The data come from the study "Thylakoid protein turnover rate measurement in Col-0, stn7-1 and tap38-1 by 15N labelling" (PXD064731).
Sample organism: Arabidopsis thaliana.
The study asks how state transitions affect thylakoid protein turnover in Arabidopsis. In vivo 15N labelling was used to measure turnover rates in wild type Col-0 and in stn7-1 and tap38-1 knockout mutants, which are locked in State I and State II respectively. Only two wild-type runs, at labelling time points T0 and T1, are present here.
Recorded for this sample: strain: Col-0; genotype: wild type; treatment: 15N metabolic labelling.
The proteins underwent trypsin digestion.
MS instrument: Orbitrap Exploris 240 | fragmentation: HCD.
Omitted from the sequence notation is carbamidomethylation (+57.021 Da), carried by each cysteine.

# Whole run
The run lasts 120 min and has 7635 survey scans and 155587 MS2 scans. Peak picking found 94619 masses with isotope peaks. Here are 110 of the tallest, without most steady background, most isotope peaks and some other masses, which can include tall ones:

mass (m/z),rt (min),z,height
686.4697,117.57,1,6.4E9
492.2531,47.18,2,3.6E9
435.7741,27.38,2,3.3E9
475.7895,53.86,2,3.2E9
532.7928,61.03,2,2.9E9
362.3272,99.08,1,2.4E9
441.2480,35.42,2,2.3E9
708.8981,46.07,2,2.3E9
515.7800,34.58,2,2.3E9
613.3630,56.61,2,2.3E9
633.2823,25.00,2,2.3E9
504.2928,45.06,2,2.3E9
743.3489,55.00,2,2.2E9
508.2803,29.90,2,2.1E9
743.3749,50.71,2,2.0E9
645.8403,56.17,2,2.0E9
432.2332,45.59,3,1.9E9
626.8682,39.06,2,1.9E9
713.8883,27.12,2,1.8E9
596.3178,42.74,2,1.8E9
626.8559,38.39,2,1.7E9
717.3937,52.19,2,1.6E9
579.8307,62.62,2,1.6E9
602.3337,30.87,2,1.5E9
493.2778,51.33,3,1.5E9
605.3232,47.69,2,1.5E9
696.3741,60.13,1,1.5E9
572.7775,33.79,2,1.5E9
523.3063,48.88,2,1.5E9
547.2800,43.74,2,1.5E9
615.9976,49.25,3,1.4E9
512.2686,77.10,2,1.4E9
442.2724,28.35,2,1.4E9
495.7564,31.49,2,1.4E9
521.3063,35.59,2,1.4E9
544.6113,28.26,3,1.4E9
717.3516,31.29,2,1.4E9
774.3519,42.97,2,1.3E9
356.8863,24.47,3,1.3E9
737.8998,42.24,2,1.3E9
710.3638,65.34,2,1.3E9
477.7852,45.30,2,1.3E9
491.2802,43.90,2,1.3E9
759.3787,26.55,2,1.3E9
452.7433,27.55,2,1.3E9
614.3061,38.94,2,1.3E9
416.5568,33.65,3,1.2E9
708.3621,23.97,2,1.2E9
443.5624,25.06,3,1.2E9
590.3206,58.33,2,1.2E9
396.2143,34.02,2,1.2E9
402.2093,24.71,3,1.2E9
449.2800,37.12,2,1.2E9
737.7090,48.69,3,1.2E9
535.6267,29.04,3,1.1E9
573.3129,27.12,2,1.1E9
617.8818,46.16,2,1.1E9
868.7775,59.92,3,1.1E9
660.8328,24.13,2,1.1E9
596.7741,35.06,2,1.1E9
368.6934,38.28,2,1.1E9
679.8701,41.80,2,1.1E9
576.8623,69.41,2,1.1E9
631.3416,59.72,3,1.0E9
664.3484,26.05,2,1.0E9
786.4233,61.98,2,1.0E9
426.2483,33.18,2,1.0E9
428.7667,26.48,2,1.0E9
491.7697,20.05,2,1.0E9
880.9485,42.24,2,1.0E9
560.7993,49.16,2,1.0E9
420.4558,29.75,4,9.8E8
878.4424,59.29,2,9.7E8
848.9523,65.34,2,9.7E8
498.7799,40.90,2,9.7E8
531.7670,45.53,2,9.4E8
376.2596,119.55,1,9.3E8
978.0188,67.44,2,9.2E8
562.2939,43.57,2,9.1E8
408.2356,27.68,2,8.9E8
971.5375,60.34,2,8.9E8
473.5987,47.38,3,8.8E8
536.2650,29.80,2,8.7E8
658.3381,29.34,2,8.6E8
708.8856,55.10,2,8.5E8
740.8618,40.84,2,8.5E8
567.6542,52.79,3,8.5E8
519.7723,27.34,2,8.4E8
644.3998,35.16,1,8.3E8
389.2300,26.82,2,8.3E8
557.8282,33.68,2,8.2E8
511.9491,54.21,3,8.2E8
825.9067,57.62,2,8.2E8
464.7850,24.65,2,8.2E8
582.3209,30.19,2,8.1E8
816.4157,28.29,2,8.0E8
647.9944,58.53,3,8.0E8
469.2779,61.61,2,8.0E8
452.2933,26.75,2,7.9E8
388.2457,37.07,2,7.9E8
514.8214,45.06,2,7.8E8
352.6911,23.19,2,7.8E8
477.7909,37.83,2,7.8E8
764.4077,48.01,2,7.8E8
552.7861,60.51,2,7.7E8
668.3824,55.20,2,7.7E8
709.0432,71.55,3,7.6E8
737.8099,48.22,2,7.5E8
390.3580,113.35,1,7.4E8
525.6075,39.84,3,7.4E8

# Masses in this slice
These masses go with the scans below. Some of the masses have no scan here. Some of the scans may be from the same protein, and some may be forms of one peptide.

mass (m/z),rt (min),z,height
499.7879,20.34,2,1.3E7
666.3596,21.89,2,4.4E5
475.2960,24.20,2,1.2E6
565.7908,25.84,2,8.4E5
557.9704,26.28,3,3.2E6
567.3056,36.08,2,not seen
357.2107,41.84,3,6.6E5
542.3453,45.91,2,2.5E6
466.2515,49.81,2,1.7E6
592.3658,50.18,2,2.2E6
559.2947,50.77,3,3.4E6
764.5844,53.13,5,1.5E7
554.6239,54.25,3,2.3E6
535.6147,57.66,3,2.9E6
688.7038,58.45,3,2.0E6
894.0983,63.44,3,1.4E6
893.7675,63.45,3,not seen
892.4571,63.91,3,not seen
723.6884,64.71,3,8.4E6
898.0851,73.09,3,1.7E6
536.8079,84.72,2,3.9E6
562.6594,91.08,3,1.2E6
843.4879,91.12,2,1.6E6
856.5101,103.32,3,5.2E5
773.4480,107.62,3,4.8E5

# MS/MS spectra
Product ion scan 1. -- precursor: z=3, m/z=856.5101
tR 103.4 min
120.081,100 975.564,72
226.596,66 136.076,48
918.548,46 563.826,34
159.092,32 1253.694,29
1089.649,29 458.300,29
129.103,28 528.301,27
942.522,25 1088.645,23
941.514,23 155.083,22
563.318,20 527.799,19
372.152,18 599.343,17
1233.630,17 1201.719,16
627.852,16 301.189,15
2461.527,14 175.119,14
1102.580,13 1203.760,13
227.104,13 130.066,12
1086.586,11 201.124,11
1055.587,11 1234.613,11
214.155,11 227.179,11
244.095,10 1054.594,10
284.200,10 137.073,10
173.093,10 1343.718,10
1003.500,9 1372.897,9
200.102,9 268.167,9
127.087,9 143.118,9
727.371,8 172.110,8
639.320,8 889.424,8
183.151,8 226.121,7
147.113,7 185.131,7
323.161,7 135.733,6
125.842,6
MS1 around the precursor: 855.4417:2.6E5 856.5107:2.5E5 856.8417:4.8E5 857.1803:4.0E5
Fragment ions: 175.119 = y1 +R | 918.548 = y8 | 975.564 = y9 +G | 1088.645 = y10 +I | 1201.719 = y11 +L | 268.167 = b3 +IPG | 941.514 = b10 | 1054.594 = b11 +L | 1253.694 = b14 +AAG | 183.151 = a2 | 200.102 = internal-AAG | 284.200 = internal-GIL | 136.076 = Y immonium | 942.522 = b10 13C | 1089.649 = y10 13C
Top candidate: IPGGSPVLGYLAAGILIGPYGLSIIR, 90%

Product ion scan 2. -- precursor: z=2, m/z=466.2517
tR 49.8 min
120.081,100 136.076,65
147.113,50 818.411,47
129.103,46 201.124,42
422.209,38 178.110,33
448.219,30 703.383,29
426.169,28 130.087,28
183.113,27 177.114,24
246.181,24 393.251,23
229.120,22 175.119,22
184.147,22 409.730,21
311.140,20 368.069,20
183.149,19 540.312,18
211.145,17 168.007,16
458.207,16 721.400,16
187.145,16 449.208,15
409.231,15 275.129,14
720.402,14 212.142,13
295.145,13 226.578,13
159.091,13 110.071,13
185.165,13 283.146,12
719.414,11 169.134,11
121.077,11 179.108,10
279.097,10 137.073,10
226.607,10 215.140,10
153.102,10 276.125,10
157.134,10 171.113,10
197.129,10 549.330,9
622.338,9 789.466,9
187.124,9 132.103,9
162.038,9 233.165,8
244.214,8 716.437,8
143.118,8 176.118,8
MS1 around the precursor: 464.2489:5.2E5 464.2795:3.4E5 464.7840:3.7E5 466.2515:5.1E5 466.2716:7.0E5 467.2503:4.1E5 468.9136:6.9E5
Fragment ions: 147.113 = y1 +K | 246.181 = y2 +V | 393.251 = y3 +F | 703.383 = y5 +YF | 818.411 = y6 +D | 229.120 = b2 +LD | 129.103 = y1-H2O | 130.087 = y1-NH3 | 201.124 = a2 | 426.169 = internal-DYF | 458.207 = internal-YFF | 120.081 = F immonium | 136.076 = Y immonium
Top candidate: LDYFFVK, 99%

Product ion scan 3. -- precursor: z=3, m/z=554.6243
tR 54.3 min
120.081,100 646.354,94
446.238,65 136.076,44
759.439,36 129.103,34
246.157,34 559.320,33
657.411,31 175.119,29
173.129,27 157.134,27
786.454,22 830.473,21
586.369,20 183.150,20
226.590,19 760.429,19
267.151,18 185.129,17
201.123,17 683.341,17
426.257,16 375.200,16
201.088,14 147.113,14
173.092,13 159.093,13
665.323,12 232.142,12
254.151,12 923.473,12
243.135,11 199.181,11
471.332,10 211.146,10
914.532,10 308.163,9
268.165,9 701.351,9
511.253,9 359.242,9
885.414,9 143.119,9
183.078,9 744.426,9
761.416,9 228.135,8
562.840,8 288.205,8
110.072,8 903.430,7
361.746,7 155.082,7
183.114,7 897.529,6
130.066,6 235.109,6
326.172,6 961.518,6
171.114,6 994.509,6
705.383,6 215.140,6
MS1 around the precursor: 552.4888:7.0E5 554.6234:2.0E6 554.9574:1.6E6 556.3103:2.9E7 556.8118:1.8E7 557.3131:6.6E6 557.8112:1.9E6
Fragment ions: 175.119 = y1 +R | 246.157 = y2 +A | 375.200 = y3 +E | 446.238 = y4 +A | 559.320 = y5 +L | 646.354 = y6 +S | 759.439 = y7 +L | 830.473 = y8 +A | 961.518 = y9 +M | 201.088 = b2 +EA | 701.351 = b7 | 903.430 = b9 +MA | 183.078 = b2-H2O | 511.253 = b5-H2O | 683.341 = b7-H2O | 885.414 = b9-H2O | 173.092 = a2
Top candidate: EAVQTATMALSLAEAR, 99%

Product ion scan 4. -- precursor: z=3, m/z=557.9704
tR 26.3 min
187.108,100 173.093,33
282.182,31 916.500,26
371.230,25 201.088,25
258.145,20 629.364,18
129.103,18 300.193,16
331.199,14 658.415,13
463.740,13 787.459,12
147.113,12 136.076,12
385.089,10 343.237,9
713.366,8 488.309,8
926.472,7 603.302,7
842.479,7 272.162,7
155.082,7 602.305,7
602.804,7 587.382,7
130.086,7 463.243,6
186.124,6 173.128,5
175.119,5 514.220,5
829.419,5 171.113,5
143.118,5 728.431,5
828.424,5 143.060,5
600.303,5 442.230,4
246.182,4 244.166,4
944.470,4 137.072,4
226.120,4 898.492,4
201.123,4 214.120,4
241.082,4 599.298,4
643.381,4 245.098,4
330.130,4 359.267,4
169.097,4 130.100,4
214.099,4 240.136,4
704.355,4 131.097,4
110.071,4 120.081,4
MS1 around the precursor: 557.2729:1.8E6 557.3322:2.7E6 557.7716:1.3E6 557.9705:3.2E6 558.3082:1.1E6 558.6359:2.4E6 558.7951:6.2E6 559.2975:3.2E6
Fragment ions: 147.113 = y1 +K | 331.199 = y3 +PS | 629.364 = y6 +GIQ | 728.431 = y7 +V | 842.479 = y8 +N | 258.145 = b2 +EK | 944.470 = b9 | 129.103 = y1-H2O | 130.086 = y1-NH3 | 442.230 = y4-NH3 | 240.136 = b2-H2O
Top candidate: EKVN[Deamidated]GTTVNVGIQPSK, 80% / none of these, 20%

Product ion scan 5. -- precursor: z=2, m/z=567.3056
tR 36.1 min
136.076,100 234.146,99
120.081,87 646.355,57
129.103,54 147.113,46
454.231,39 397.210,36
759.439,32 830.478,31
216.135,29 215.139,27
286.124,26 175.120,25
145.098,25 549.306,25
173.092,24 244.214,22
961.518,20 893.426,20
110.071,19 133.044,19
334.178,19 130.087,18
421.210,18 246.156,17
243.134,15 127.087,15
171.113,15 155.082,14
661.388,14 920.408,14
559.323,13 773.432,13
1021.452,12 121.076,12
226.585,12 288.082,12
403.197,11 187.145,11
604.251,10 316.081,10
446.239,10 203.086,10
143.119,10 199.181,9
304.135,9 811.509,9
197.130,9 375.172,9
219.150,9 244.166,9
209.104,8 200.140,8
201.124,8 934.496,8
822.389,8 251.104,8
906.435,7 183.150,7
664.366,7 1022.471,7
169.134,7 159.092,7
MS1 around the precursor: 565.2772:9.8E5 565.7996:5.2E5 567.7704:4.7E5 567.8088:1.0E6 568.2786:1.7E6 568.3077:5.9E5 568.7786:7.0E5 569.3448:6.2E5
Compared with scan 3, this peptide measures about 528.25 Da lighter. The peaks in common include that scan's y1, y2, y4, y5, y6, y7, y8 and y9. Moved by the same mass: scan 3's b7 to 173.092 (b2 here), b9 to 375.172 (b4 here).
Fragment ions: 175.120 = y1 +R | 246.156 = y2 +A | 446.239 = y4 +AE | 559.323 = y5 +L | 646.355 = y6 +S | 759.439 = y7 +L | 830.478 = y8 +A | 961.518 = y9 +M | 173.092 = b2 +AT | 304.135 = b3 +M | 375.172 = b4 +A | 155.082 = b2-H2O | 286.124 = b3-H2O | 145.098 = a2
Top candidate: ATMALSLAEAR, 99%

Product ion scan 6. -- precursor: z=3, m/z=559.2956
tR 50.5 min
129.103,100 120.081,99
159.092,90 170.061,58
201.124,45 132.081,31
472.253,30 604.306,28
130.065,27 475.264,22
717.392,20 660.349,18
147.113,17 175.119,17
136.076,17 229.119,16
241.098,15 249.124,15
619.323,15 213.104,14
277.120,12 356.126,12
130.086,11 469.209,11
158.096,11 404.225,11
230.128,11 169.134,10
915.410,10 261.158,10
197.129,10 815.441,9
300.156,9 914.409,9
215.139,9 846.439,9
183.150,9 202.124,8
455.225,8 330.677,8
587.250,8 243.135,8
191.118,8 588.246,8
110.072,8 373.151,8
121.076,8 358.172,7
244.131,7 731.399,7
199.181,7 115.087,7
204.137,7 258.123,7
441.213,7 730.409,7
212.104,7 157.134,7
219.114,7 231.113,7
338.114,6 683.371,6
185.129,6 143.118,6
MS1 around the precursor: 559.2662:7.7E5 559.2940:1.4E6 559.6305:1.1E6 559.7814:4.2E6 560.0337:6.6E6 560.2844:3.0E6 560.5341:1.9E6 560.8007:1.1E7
Fragment ions: 175.119 = y1 +R | 404.225 = y3 +TQ | 475.264 = y4 +A | 604.306 = y5 +E | 717.392 = y6 +L | 846.439 = y7 +E | 185.129 = b2 +LA | 683.371 = b7 | 157.134 = a2 | 120.081 = F immonium
Top candidate: LAEQAVAFELEATQR, 99%

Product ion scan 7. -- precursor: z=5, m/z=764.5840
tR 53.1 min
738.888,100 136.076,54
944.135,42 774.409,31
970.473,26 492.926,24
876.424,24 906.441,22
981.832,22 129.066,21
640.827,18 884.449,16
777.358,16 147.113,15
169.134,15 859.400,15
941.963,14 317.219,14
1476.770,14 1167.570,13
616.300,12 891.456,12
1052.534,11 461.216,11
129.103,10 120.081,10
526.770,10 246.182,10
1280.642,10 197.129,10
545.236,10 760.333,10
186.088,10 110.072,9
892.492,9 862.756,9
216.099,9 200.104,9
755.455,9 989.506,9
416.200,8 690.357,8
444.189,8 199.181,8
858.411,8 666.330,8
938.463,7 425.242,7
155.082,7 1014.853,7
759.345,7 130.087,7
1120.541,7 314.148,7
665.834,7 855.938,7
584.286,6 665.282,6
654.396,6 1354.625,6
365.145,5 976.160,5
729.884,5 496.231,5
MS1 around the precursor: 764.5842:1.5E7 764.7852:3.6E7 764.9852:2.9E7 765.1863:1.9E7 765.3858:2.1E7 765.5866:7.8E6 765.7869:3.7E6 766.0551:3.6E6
Fragment ions: -
Top candidate: unidentified

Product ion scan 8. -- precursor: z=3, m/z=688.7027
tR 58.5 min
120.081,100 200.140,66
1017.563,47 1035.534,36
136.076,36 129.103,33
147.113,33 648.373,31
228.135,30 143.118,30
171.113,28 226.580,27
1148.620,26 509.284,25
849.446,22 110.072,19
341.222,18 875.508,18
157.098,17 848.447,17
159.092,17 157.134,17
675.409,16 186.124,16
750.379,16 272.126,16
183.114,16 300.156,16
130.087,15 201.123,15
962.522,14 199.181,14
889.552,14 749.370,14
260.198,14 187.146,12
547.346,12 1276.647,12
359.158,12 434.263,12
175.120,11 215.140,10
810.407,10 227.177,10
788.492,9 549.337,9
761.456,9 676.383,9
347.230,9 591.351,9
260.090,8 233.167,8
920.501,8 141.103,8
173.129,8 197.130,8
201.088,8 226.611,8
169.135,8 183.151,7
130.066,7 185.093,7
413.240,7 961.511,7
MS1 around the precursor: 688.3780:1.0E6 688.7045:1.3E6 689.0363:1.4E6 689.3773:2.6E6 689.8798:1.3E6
Fragment ions: 147.113 = y1 +K | 260.198 = y2 +L | 347.230 = y3 +S | 434.263 = y4 +S | 547.346 = y5 +I | 675.409 = y6 +Q | 788.492 = y7 +I | 129.103 = y1-H2O | 130.087 = y1-NH3 | 810.407 = b7-H2O | 750.379 = b13-H2O^2 | 201.123 = a2 | 120.081 = F immonium
Top candidate: EVDKLNEFAETIQISSLK, 90%
Apparently also in the isolation window: NLLCNLGPSFIK [z=2] - 228.135 = b2 | 341.222 = b3 | 591.351 = y5 | 648.373 = y6 | 761.456 = y7 | 875.508 = y8 | 1035.534 = y9 | 1148.620 = y10

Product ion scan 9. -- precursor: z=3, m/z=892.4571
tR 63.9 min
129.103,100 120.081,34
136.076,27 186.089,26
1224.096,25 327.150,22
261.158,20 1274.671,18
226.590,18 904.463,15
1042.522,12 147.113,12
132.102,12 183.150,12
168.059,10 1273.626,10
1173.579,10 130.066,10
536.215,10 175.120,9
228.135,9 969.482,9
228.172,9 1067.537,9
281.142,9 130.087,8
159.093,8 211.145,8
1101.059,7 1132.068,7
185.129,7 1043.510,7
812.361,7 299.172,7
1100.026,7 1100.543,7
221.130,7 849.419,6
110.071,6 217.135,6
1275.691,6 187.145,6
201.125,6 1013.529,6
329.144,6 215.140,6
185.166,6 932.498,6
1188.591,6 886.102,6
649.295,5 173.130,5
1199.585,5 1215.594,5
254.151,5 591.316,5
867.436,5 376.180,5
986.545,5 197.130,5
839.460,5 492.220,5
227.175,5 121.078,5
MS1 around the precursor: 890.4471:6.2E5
Fragment ions: 147.113 = y1 +K | 261.158 = y2 +N | 376.180 = y3 +D | 536.215 = y4 +C | 649.295 = y5 +L | 812.361 = y6 +Y | 904.463 = y15^2 | 1042.522 = y17^2 +FE | 1100.026 = y18^2 +D | 1173.579 = y19^2 +F | 1224.096 = y20^2 +T | 1273.626 = y21^2 +V | 228.172 = b2 +KV | 591.316 = b5 +TFD | 867.436 = b7 +FE | 1013.529 = b17^2 | 129.103 = y1-H2O | 130.087 = y1-NH3 | 1215.594 = y20-NH3^2 | 211.145 = b2-NH3 | 849.419 = b7-H2O | 886.102 = precursor-H2O^3 | 299.172 = internal-INA | 120.081 = F immonium | 136.076 = Y immonium
Top candidate: KVTFDFEPFRPINASLYLCDNK selected as M+1, 99%

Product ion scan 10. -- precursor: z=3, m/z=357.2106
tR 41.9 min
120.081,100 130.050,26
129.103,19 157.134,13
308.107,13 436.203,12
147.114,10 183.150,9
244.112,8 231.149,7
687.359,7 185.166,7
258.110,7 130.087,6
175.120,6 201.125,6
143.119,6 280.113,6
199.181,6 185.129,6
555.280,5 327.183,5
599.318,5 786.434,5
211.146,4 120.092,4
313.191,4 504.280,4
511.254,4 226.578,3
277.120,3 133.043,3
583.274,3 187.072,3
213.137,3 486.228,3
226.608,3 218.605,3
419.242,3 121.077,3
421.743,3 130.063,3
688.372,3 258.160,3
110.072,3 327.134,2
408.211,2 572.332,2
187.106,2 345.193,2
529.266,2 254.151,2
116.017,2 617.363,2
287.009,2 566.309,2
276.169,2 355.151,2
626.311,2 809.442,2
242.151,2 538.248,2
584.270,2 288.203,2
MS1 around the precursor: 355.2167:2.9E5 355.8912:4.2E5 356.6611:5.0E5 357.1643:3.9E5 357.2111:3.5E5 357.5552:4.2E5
Fragment ions: 175.120 = y1 +R | 288.203 = y2 +L | 213.137 = y3^2 +H | 572.332 = y4 +F | 687.359 = y5 +D | 786.434 = y6 +V | 143.119 = a2 | 110.072 = H immonium | 120.081 = F immonium
Top candidate: VALVDFHLR, 99%

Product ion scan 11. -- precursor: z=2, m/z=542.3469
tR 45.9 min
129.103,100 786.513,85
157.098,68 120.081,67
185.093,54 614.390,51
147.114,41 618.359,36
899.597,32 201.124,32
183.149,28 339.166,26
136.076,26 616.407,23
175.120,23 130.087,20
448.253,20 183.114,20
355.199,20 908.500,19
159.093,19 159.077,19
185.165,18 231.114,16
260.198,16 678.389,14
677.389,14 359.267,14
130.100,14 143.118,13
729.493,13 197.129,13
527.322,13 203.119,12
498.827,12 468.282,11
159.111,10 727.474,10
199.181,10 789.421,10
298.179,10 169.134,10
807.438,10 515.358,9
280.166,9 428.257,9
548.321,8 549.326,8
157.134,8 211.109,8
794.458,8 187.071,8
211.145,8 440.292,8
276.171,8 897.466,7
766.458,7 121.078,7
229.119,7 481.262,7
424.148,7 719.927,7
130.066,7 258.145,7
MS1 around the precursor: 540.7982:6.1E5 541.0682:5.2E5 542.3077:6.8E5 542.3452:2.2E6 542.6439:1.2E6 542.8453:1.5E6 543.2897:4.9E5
Fragment ions: 147.114 = y1 +K | 260.198 = y2 +L | 359.267 = y3 +V | 515.358 = y5 +GV | 616.407 = y6 +T | 729.493 = y7 +I | 786.513 = y8 +G | 899.597 = y9 +I | 498.827 = y10^2 +P | 185.093 = b2 +SP | 298.179 = b3 +I | 355.199 = b4 +G | 468.282 = b5 +I | 129.103 = y1-H2O | 130.087 = y1-NH3 | 280.166 = b3-H2O | 157.098 = a2 | 440.292 = a5 | 258.145 = internal-TGV
Top candidate: SPIGITGVVLK, 99%

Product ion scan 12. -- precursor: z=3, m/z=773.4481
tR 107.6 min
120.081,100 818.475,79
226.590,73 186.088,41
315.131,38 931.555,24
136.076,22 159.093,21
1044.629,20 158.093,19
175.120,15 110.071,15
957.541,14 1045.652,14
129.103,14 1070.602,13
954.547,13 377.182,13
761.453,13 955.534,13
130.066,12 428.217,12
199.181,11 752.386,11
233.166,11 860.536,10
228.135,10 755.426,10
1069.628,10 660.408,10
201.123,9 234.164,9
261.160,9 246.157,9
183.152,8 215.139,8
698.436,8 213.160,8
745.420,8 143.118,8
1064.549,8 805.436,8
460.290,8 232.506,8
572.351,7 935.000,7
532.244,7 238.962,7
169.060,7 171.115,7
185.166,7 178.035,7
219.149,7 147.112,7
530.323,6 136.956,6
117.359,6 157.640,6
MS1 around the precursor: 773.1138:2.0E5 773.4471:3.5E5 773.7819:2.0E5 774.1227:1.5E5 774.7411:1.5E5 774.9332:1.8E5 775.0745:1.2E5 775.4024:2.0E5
Fragment ions: 175.120 = y1 +R | 246.157 = y2 +A | 460.290 = y4 +LT | 660.408 = y6 +SL | 761.453 = y7 +T | 818.475 = y8 +G | 931.555 = y9 +L | 572.351 = y11^2 +VI | 186.088 = b2 +NA | 315.131 = b3 +E | 428.217 = b4 +I | 169.060 = b2-NH3 | 158.093 = a2 | 143.118 = internal-LG-CO | 171.115 = internal-LG | 185.166 = internal-LV-CO | 201.123 = internal-SL | 213.160 = internal-LV | 215.139 = internal-TL | 233.166 = internal-IF-CO | 261.160 = internal-IF | 120.081 = F immonium
Top candidate: NAEIFSANTLLVILGTSLLTAR selected as M+1, 95%

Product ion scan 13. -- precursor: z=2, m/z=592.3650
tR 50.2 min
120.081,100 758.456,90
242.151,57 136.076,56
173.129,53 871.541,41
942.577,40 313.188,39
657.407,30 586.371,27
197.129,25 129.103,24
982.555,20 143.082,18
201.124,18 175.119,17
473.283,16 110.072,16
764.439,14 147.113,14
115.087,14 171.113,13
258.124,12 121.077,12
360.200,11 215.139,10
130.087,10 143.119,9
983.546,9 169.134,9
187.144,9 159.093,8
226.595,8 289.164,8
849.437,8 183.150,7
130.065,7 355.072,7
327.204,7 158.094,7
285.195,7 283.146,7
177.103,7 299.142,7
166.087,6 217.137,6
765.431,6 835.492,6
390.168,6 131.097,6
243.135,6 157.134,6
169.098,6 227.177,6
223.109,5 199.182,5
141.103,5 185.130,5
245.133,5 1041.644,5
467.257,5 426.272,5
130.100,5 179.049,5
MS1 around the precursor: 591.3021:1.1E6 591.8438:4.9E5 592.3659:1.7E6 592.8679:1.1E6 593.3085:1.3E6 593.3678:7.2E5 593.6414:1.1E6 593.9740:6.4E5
Fragment ions: 175.119 = y1 +R | 289.164 = y3 +GG | 360.200 = y4 +A | 473.283 = y5 +I | 586.371 = y6 +I | 657.407 = y7 +A | 758.456 = y8 +T | 871.541 = y9 +I | 942.577 = y10 +A | 1041.644 = y11 +V | 143.082 = b2 +AA | 242.151 = b3 +V | 313.188 = b4 +A | 426.272 = b5 +I | 158.094 = y1-NH3 | 115.087 = a2 | 285.195 = a4 | 143.119 = internal-AV-CO | 157.134 = internal-AI-CO | 171.113 = internal-AV | 185.130 = internal-AI | 187.144 = internal-IT-CO | 197.129 = internal-IT-H2O | 199.182 = internal-II-CO | 215.139 = internal-IT | 227.177 = internal-II
Top candidate: AAVAITAIIAGGR, 99%

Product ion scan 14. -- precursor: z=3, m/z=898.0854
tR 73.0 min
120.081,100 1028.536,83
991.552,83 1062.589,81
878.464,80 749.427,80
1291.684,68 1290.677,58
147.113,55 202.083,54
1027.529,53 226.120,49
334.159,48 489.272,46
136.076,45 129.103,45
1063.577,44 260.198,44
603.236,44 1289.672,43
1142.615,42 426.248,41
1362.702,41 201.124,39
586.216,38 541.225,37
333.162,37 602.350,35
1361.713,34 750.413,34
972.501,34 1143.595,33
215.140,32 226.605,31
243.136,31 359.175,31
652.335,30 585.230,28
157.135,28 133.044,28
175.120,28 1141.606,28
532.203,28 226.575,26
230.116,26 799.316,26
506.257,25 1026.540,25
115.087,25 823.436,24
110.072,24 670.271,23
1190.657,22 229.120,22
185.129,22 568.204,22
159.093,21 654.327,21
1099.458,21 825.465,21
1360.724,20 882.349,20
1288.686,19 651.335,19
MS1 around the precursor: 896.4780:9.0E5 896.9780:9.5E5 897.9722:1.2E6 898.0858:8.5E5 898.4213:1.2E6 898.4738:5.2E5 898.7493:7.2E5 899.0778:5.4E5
Fragment ions: 147.113 = y1 +K | 260.198 = y2 +I | 489.272 = y4 +ND | 602.350 = y5 +L | 749.427 = y6 +F | 878.464 = y7 +E | 991.552 = y8 +L | 1062.589 = y9 +A | 1190.657 = y10 +Q | 1291.684 = y11 +T | 202.083 = b2 +NS | 532.203 = b5 +NSE | 603.236 = b6 +A | 129.103 = y1-H2O | 585.230 = b6-H2O | 586.216 = b6-NH3 | 882.349 = b9-NH3 | 541.225 = internal-PQAED | 670.271 = internal-PQAEDE | 120.081 = F immonium
Top candidate: NSNSEAPQAEDEETQALEFLNDIK, 99%

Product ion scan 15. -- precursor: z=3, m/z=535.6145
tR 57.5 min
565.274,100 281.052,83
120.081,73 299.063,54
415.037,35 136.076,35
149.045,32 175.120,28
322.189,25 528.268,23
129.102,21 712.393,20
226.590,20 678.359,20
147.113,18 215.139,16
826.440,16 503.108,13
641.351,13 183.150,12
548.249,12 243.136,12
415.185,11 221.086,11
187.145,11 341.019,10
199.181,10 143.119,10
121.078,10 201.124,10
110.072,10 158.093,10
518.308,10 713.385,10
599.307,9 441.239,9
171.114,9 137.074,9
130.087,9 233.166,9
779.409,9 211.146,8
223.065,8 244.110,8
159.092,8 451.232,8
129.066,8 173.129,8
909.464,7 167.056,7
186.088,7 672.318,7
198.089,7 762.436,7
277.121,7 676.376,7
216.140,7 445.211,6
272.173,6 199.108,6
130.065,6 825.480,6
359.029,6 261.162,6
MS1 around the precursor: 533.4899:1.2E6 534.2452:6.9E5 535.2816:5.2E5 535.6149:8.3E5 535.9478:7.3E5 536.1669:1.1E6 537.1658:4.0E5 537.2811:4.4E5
Fragment ions: 175.120 = y1 +R | 322.189 = y2 +F | 451.232 = y3 +E | 565.274 = y4 +N | 678.359 = y5 +I | 779.409 = y6 +T | 211.146 = b2 +LP | 528.268 = b5 +TSE | 641.351 = b6 +I | 712.393 = b7 +A | 826.440 = b8 +N | 158.093 = y1-NH3 | 548.249 = y4-NH3 | 909.464 = b9-H2O | 183.150 = a2 | 415.185 = internal-PTSE | 599.307 = internal-PTSEIA | 120.081 = F immonium
Top candidate: LPTSEIANTINEFR, 99%

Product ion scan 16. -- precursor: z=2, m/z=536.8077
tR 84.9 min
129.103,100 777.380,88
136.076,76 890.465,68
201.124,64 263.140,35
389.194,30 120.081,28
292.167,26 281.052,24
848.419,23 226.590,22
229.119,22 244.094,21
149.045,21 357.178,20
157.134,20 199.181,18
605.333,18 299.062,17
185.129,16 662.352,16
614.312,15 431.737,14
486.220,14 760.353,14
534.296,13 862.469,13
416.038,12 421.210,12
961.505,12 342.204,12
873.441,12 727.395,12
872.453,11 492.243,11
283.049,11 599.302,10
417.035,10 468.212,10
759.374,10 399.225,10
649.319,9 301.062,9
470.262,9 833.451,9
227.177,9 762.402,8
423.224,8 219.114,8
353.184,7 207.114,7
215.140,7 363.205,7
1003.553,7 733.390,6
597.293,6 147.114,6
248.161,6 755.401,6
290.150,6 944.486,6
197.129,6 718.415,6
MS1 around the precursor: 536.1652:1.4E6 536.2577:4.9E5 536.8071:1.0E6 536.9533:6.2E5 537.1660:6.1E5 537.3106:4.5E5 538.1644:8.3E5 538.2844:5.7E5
Fragment ions: 147.114 = y1 +K | 727.395 = b7 | 129.103 = y1-H2O | 614.312 = y6-NH3
Top candidate: QVLTVEGAQK, 55% / ENILNQLTK, 10% / none of these, 35%

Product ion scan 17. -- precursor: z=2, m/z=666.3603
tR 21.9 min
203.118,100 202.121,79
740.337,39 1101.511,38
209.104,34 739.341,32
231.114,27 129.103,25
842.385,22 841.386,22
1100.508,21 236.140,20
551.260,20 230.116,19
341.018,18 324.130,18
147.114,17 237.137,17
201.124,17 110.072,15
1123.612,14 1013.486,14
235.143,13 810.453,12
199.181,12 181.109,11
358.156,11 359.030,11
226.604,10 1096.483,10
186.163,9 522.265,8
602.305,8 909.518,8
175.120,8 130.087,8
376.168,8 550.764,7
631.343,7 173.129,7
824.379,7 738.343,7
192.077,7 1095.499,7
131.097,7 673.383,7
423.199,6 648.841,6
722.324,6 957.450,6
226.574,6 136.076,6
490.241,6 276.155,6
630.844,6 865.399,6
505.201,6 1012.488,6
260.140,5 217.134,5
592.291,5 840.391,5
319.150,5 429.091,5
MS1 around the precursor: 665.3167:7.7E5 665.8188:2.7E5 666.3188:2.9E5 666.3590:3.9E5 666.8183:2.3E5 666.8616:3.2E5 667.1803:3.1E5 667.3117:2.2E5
Fragment ions: 147.114 = y1 +K | 276.155 = y2 +E | 673.383 = y6 | 810.453 = y7 +H | 909.518 = y8 +V | 1123.612 = y10 +DV | 630.844 = y11^2 +H | 209.104 = b2 +AH | 324.130 = b3 +D | 423.199 = b4 +V | 522.265 = b5 +V | 129.103 = y1-H2O | 130.087 = y1-NH3 | 181.109 = a2 | 110.072 = H immonium | 631.343 = y11^2 13C
Top candidate: AHDVVHGLNLEK, 99%

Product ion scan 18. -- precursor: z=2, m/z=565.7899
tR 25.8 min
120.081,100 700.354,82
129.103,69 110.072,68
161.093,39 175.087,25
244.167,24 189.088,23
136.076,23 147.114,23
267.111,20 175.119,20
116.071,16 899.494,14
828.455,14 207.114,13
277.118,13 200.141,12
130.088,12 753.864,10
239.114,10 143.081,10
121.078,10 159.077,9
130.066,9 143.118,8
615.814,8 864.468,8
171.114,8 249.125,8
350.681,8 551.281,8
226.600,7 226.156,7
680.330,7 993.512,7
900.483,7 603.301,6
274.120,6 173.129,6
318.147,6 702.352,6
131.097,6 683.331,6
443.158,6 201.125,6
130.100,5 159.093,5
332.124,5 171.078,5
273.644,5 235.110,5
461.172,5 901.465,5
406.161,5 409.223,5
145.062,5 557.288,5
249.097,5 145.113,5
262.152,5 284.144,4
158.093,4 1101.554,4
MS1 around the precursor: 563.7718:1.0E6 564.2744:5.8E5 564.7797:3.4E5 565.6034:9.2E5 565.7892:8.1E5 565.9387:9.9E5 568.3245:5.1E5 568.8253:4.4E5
Fragment ions: 147.114 = y1 +K | 244.167 = y2 +P | 864.468 = y8 | 993.512 = y9 +E | 267.111 = b2 +HE | 129.103 = y1-H2O | 130.088 = y1-NH3 | 226.156 = y2-H2O | 249.097 = b2-H2O | 239.114 = a2 | 110.072 = H immonium | 120.081 = F immonium
Top candidate: HEAFMLGTPK, 90%

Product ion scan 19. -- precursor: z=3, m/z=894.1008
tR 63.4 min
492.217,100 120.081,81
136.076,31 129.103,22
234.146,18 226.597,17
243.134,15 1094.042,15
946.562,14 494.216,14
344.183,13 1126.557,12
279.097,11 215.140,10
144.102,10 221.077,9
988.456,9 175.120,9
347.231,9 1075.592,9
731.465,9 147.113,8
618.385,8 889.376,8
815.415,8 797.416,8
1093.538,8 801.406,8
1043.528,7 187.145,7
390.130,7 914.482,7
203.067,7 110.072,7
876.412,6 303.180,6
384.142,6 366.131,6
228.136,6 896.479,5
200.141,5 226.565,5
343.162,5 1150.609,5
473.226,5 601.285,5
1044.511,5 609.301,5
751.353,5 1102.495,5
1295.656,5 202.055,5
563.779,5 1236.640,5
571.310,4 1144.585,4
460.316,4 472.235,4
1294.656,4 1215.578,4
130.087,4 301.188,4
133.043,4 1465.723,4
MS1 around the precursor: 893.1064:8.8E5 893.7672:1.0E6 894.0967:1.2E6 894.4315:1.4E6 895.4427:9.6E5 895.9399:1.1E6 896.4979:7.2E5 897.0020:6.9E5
Fragment ions: 147.113 = y1 +K | 234.146 = y2 +S | 347.231 = y3 +L | 460.316 = y4 +L | 618.385 = y6 +SA | 731.465 = y7 +L | 946.562 = y9 +SQ | 1075.592 = y10 +E | 601.285 = b5 | 889.376 = b7 +CQ | 988.456 = b8 +V | 1102.495 = b9 +N | 1215.578 = b10 +L | 129.103 = y1-H2O | 130.087 = y1-NH3 | 203.067 = a2 | 133.043 = C(cam) immonium
Top candidate: DDIKECQVNLDNCESQLSALLSK selected as M+1, 95%

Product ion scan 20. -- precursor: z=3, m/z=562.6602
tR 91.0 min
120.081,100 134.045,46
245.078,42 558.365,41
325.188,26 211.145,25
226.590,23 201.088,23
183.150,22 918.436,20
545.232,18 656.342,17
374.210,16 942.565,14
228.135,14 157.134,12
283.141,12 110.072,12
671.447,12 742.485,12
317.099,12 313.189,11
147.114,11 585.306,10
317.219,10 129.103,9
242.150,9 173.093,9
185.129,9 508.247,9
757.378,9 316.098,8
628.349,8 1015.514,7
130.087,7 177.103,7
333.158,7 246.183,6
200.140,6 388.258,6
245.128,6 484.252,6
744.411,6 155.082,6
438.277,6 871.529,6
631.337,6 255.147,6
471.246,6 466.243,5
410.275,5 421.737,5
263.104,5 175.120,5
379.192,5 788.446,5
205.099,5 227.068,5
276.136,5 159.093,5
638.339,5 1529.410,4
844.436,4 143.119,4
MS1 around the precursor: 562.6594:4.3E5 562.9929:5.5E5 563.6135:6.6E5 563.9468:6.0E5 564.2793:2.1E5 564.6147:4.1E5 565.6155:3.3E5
Fragment ions: 147.114 = y1 +K | 246.183 = y2 +V | 317.219 = y3 +A | 388.258 = y4 +A | 558.365 = y6 +GL | 671.447 = y7 +L | 742.485 = y8 +A | 871.529 = y9 +E | 942.565 = y10 +A | 228.135 = b3 +GGI | 744.411 = b8 | 129.103 = y1-H2O | 130.087 = y1-NH3 | 200.140 = a3 | 242.150 = internal-ALG | 313.189 = internal-QAI | 333.158 = internal-GFQ | 120.081 = F immonium
Top candidate: GGIGFQAIAEALGLAAVK, 99%

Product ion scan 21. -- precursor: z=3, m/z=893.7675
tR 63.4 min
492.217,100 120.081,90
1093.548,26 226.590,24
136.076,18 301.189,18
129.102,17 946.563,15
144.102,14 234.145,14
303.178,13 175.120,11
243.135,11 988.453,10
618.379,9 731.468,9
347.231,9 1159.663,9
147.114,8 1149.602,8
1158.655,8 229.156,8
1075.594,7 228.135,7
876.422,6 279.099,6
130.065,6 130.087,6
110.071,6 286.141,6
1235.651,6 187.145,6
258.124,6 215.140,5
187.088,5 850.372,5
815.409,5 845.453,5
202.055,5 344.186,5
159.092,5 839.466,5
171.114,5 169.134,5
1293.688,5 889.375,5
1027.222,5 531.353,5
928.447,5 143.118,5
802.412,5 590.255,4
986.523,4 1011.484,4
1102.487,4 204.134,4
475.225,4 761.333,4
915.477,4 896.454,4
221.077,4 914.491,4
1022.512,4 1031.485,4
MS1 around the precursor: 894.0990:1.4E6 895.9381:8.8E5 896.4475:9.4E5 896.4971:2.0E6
Fragment ions: 147.114 = y1 +K | 234.145 = y2 +S | 347.231 = y3 +L | 531.353 = y5 +AL | 618.379 = y6 +S | 731.468 = y7 +L | 946.563 = y9 +SQ | 1075.594 = y10 +E | 1235.651 = y11 +C | 889.375 = b7 | 988.453 = b8 +V | 1102.487 = b9 +N | 129.102 = y1-H2O | 130.087 = y1-NH3 | 1031.485 = y18-NH3^2
Top candidate: DDIKECQVNLDNCESQLSALLSK, 99%

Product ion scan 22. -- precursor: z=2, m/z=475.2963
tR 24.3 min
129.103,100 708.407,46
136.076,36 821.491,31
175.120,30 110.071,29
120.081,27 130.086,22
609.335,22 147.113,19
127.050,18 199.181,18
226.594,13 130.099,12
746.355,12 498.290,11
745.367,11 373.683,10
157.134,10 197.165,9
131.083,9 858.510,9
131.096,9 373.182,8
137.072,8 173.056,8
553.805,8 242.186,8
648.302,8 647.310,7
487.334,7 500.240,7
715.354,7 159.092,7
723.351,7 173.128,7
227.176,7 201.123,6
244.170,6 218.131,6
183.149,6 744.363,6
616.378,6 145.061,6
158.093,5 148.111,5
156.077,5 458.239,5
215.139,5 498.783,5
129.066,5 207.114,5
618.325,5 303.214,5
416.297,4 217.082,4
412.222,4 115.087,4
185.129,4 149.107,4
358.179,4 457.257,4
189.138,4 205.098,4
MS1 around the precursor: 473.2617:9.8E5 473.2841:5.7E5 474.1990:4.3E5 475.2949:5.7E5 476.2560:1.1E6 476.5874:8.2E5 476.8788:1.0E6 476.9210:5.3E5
Fragment ions: 175.120 = y1 +R | 609.335 = y5 | 708.407 = y6 +V | 821.491 = y7 +L | 242.186 = b2 +KL | 158.093 = y1-NH3 | 498.290 = b5-NH3 | 120.081 = F immonium
Top candidate: KLVSSFIR, 98%

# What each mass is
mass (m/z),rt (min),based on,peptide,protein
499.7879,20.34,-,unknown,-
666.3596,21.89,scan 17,AHDVVHGLNLEK,KEA1
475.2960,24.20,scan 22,KLVSSFIR,PAC
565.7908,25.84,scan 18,HEAFMLGTPK,CYP21-4
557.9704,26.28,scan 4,EKVN[Deamidated]GTTVNVGIQPSK (uncertain),"RPL26A, if the peptide is right"
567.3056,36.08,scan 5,ATMALSLAEAR,KEA1 (or a close relative)
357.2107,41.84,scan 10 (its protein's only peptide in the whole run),VALVDFHLR,Transducin family protein / WD-40 repeat family protein (F4JCM7) (rests on one peptide)
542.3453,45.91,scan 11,SPIGITGVVLK,CYP21-4
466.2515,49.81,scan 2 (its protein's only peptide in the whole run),LDYFFVK,At3g01660 (Q9SS89) (rests on one peptide)
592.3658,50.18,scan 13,AAVAITAIIAGGR,KEA1
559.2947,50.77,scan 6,LAEQAVAFELEATQR,KEA1 (or a close relative)
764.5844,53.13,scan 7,unknown,-
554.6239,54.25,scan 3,EAVQTATMALSLAEAR,KEA1
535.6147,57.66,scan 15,LPTSEIANTINEFR,KEA1
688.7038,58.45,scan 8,EVDKLNEFAETIQISSLK,KEA1
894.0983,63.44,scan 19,DDIKECQVNLDNCESQLSALLSK selected as M+1,KEA1
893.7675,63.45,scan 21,DDIKECQVNLDNCESQLSALLSK,KEA1
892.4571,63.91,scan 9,KVTFDFEPFRPINASLYLCDNK selected as M+1,ERF1-2
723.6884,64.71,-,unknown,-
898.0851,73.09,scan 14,NSNSEAPQAEDEETQALEFLNDIK,CURT1D
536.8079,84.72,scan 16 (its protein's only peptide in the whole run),QVLTVEGAQK (uncertain),"Uncharacterized protein (F4HTF3), if the peptide is right (rests on one peptide)"
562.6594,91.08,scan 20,GGIGFQAIAEALGLAAVK,KEA1
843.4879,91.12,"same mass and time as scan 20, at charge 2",GGIGFQAIAEALGLAAVK,KEA1
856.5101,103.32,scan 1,IPGGSPVLGYLAAGILIGPYGLSIIR,KEA1 (or a close relative)
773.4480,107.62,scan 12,NAEIFSANTLLVILGTSLLTAR selected as M+1,KEA1 (or a close relative)

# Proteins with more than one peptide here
- Scans 1, 3, 5, 6, 8, 12, 13, 15, 17, 19, 20 and 21: 11 peptides of K(+) efflux antiporter 1, chloroplastic (KEA1, Q9ZTZ7). These scans cover residues 209-224, 265-287, 294-311, 322-336, 609-634, 761-791, 806-827, 1093-1104 and 1131-1144 of its 1193 residues. 4 of the peptides could also come from a close relative.
- Scans 11 and 18: 2 peptides of Peptidyl-prolyl cis-trans isomerase CYP21-4 (CYP21-4, Q9C835). These scans cover residues 161-170 and 223-233 of its 236 residues.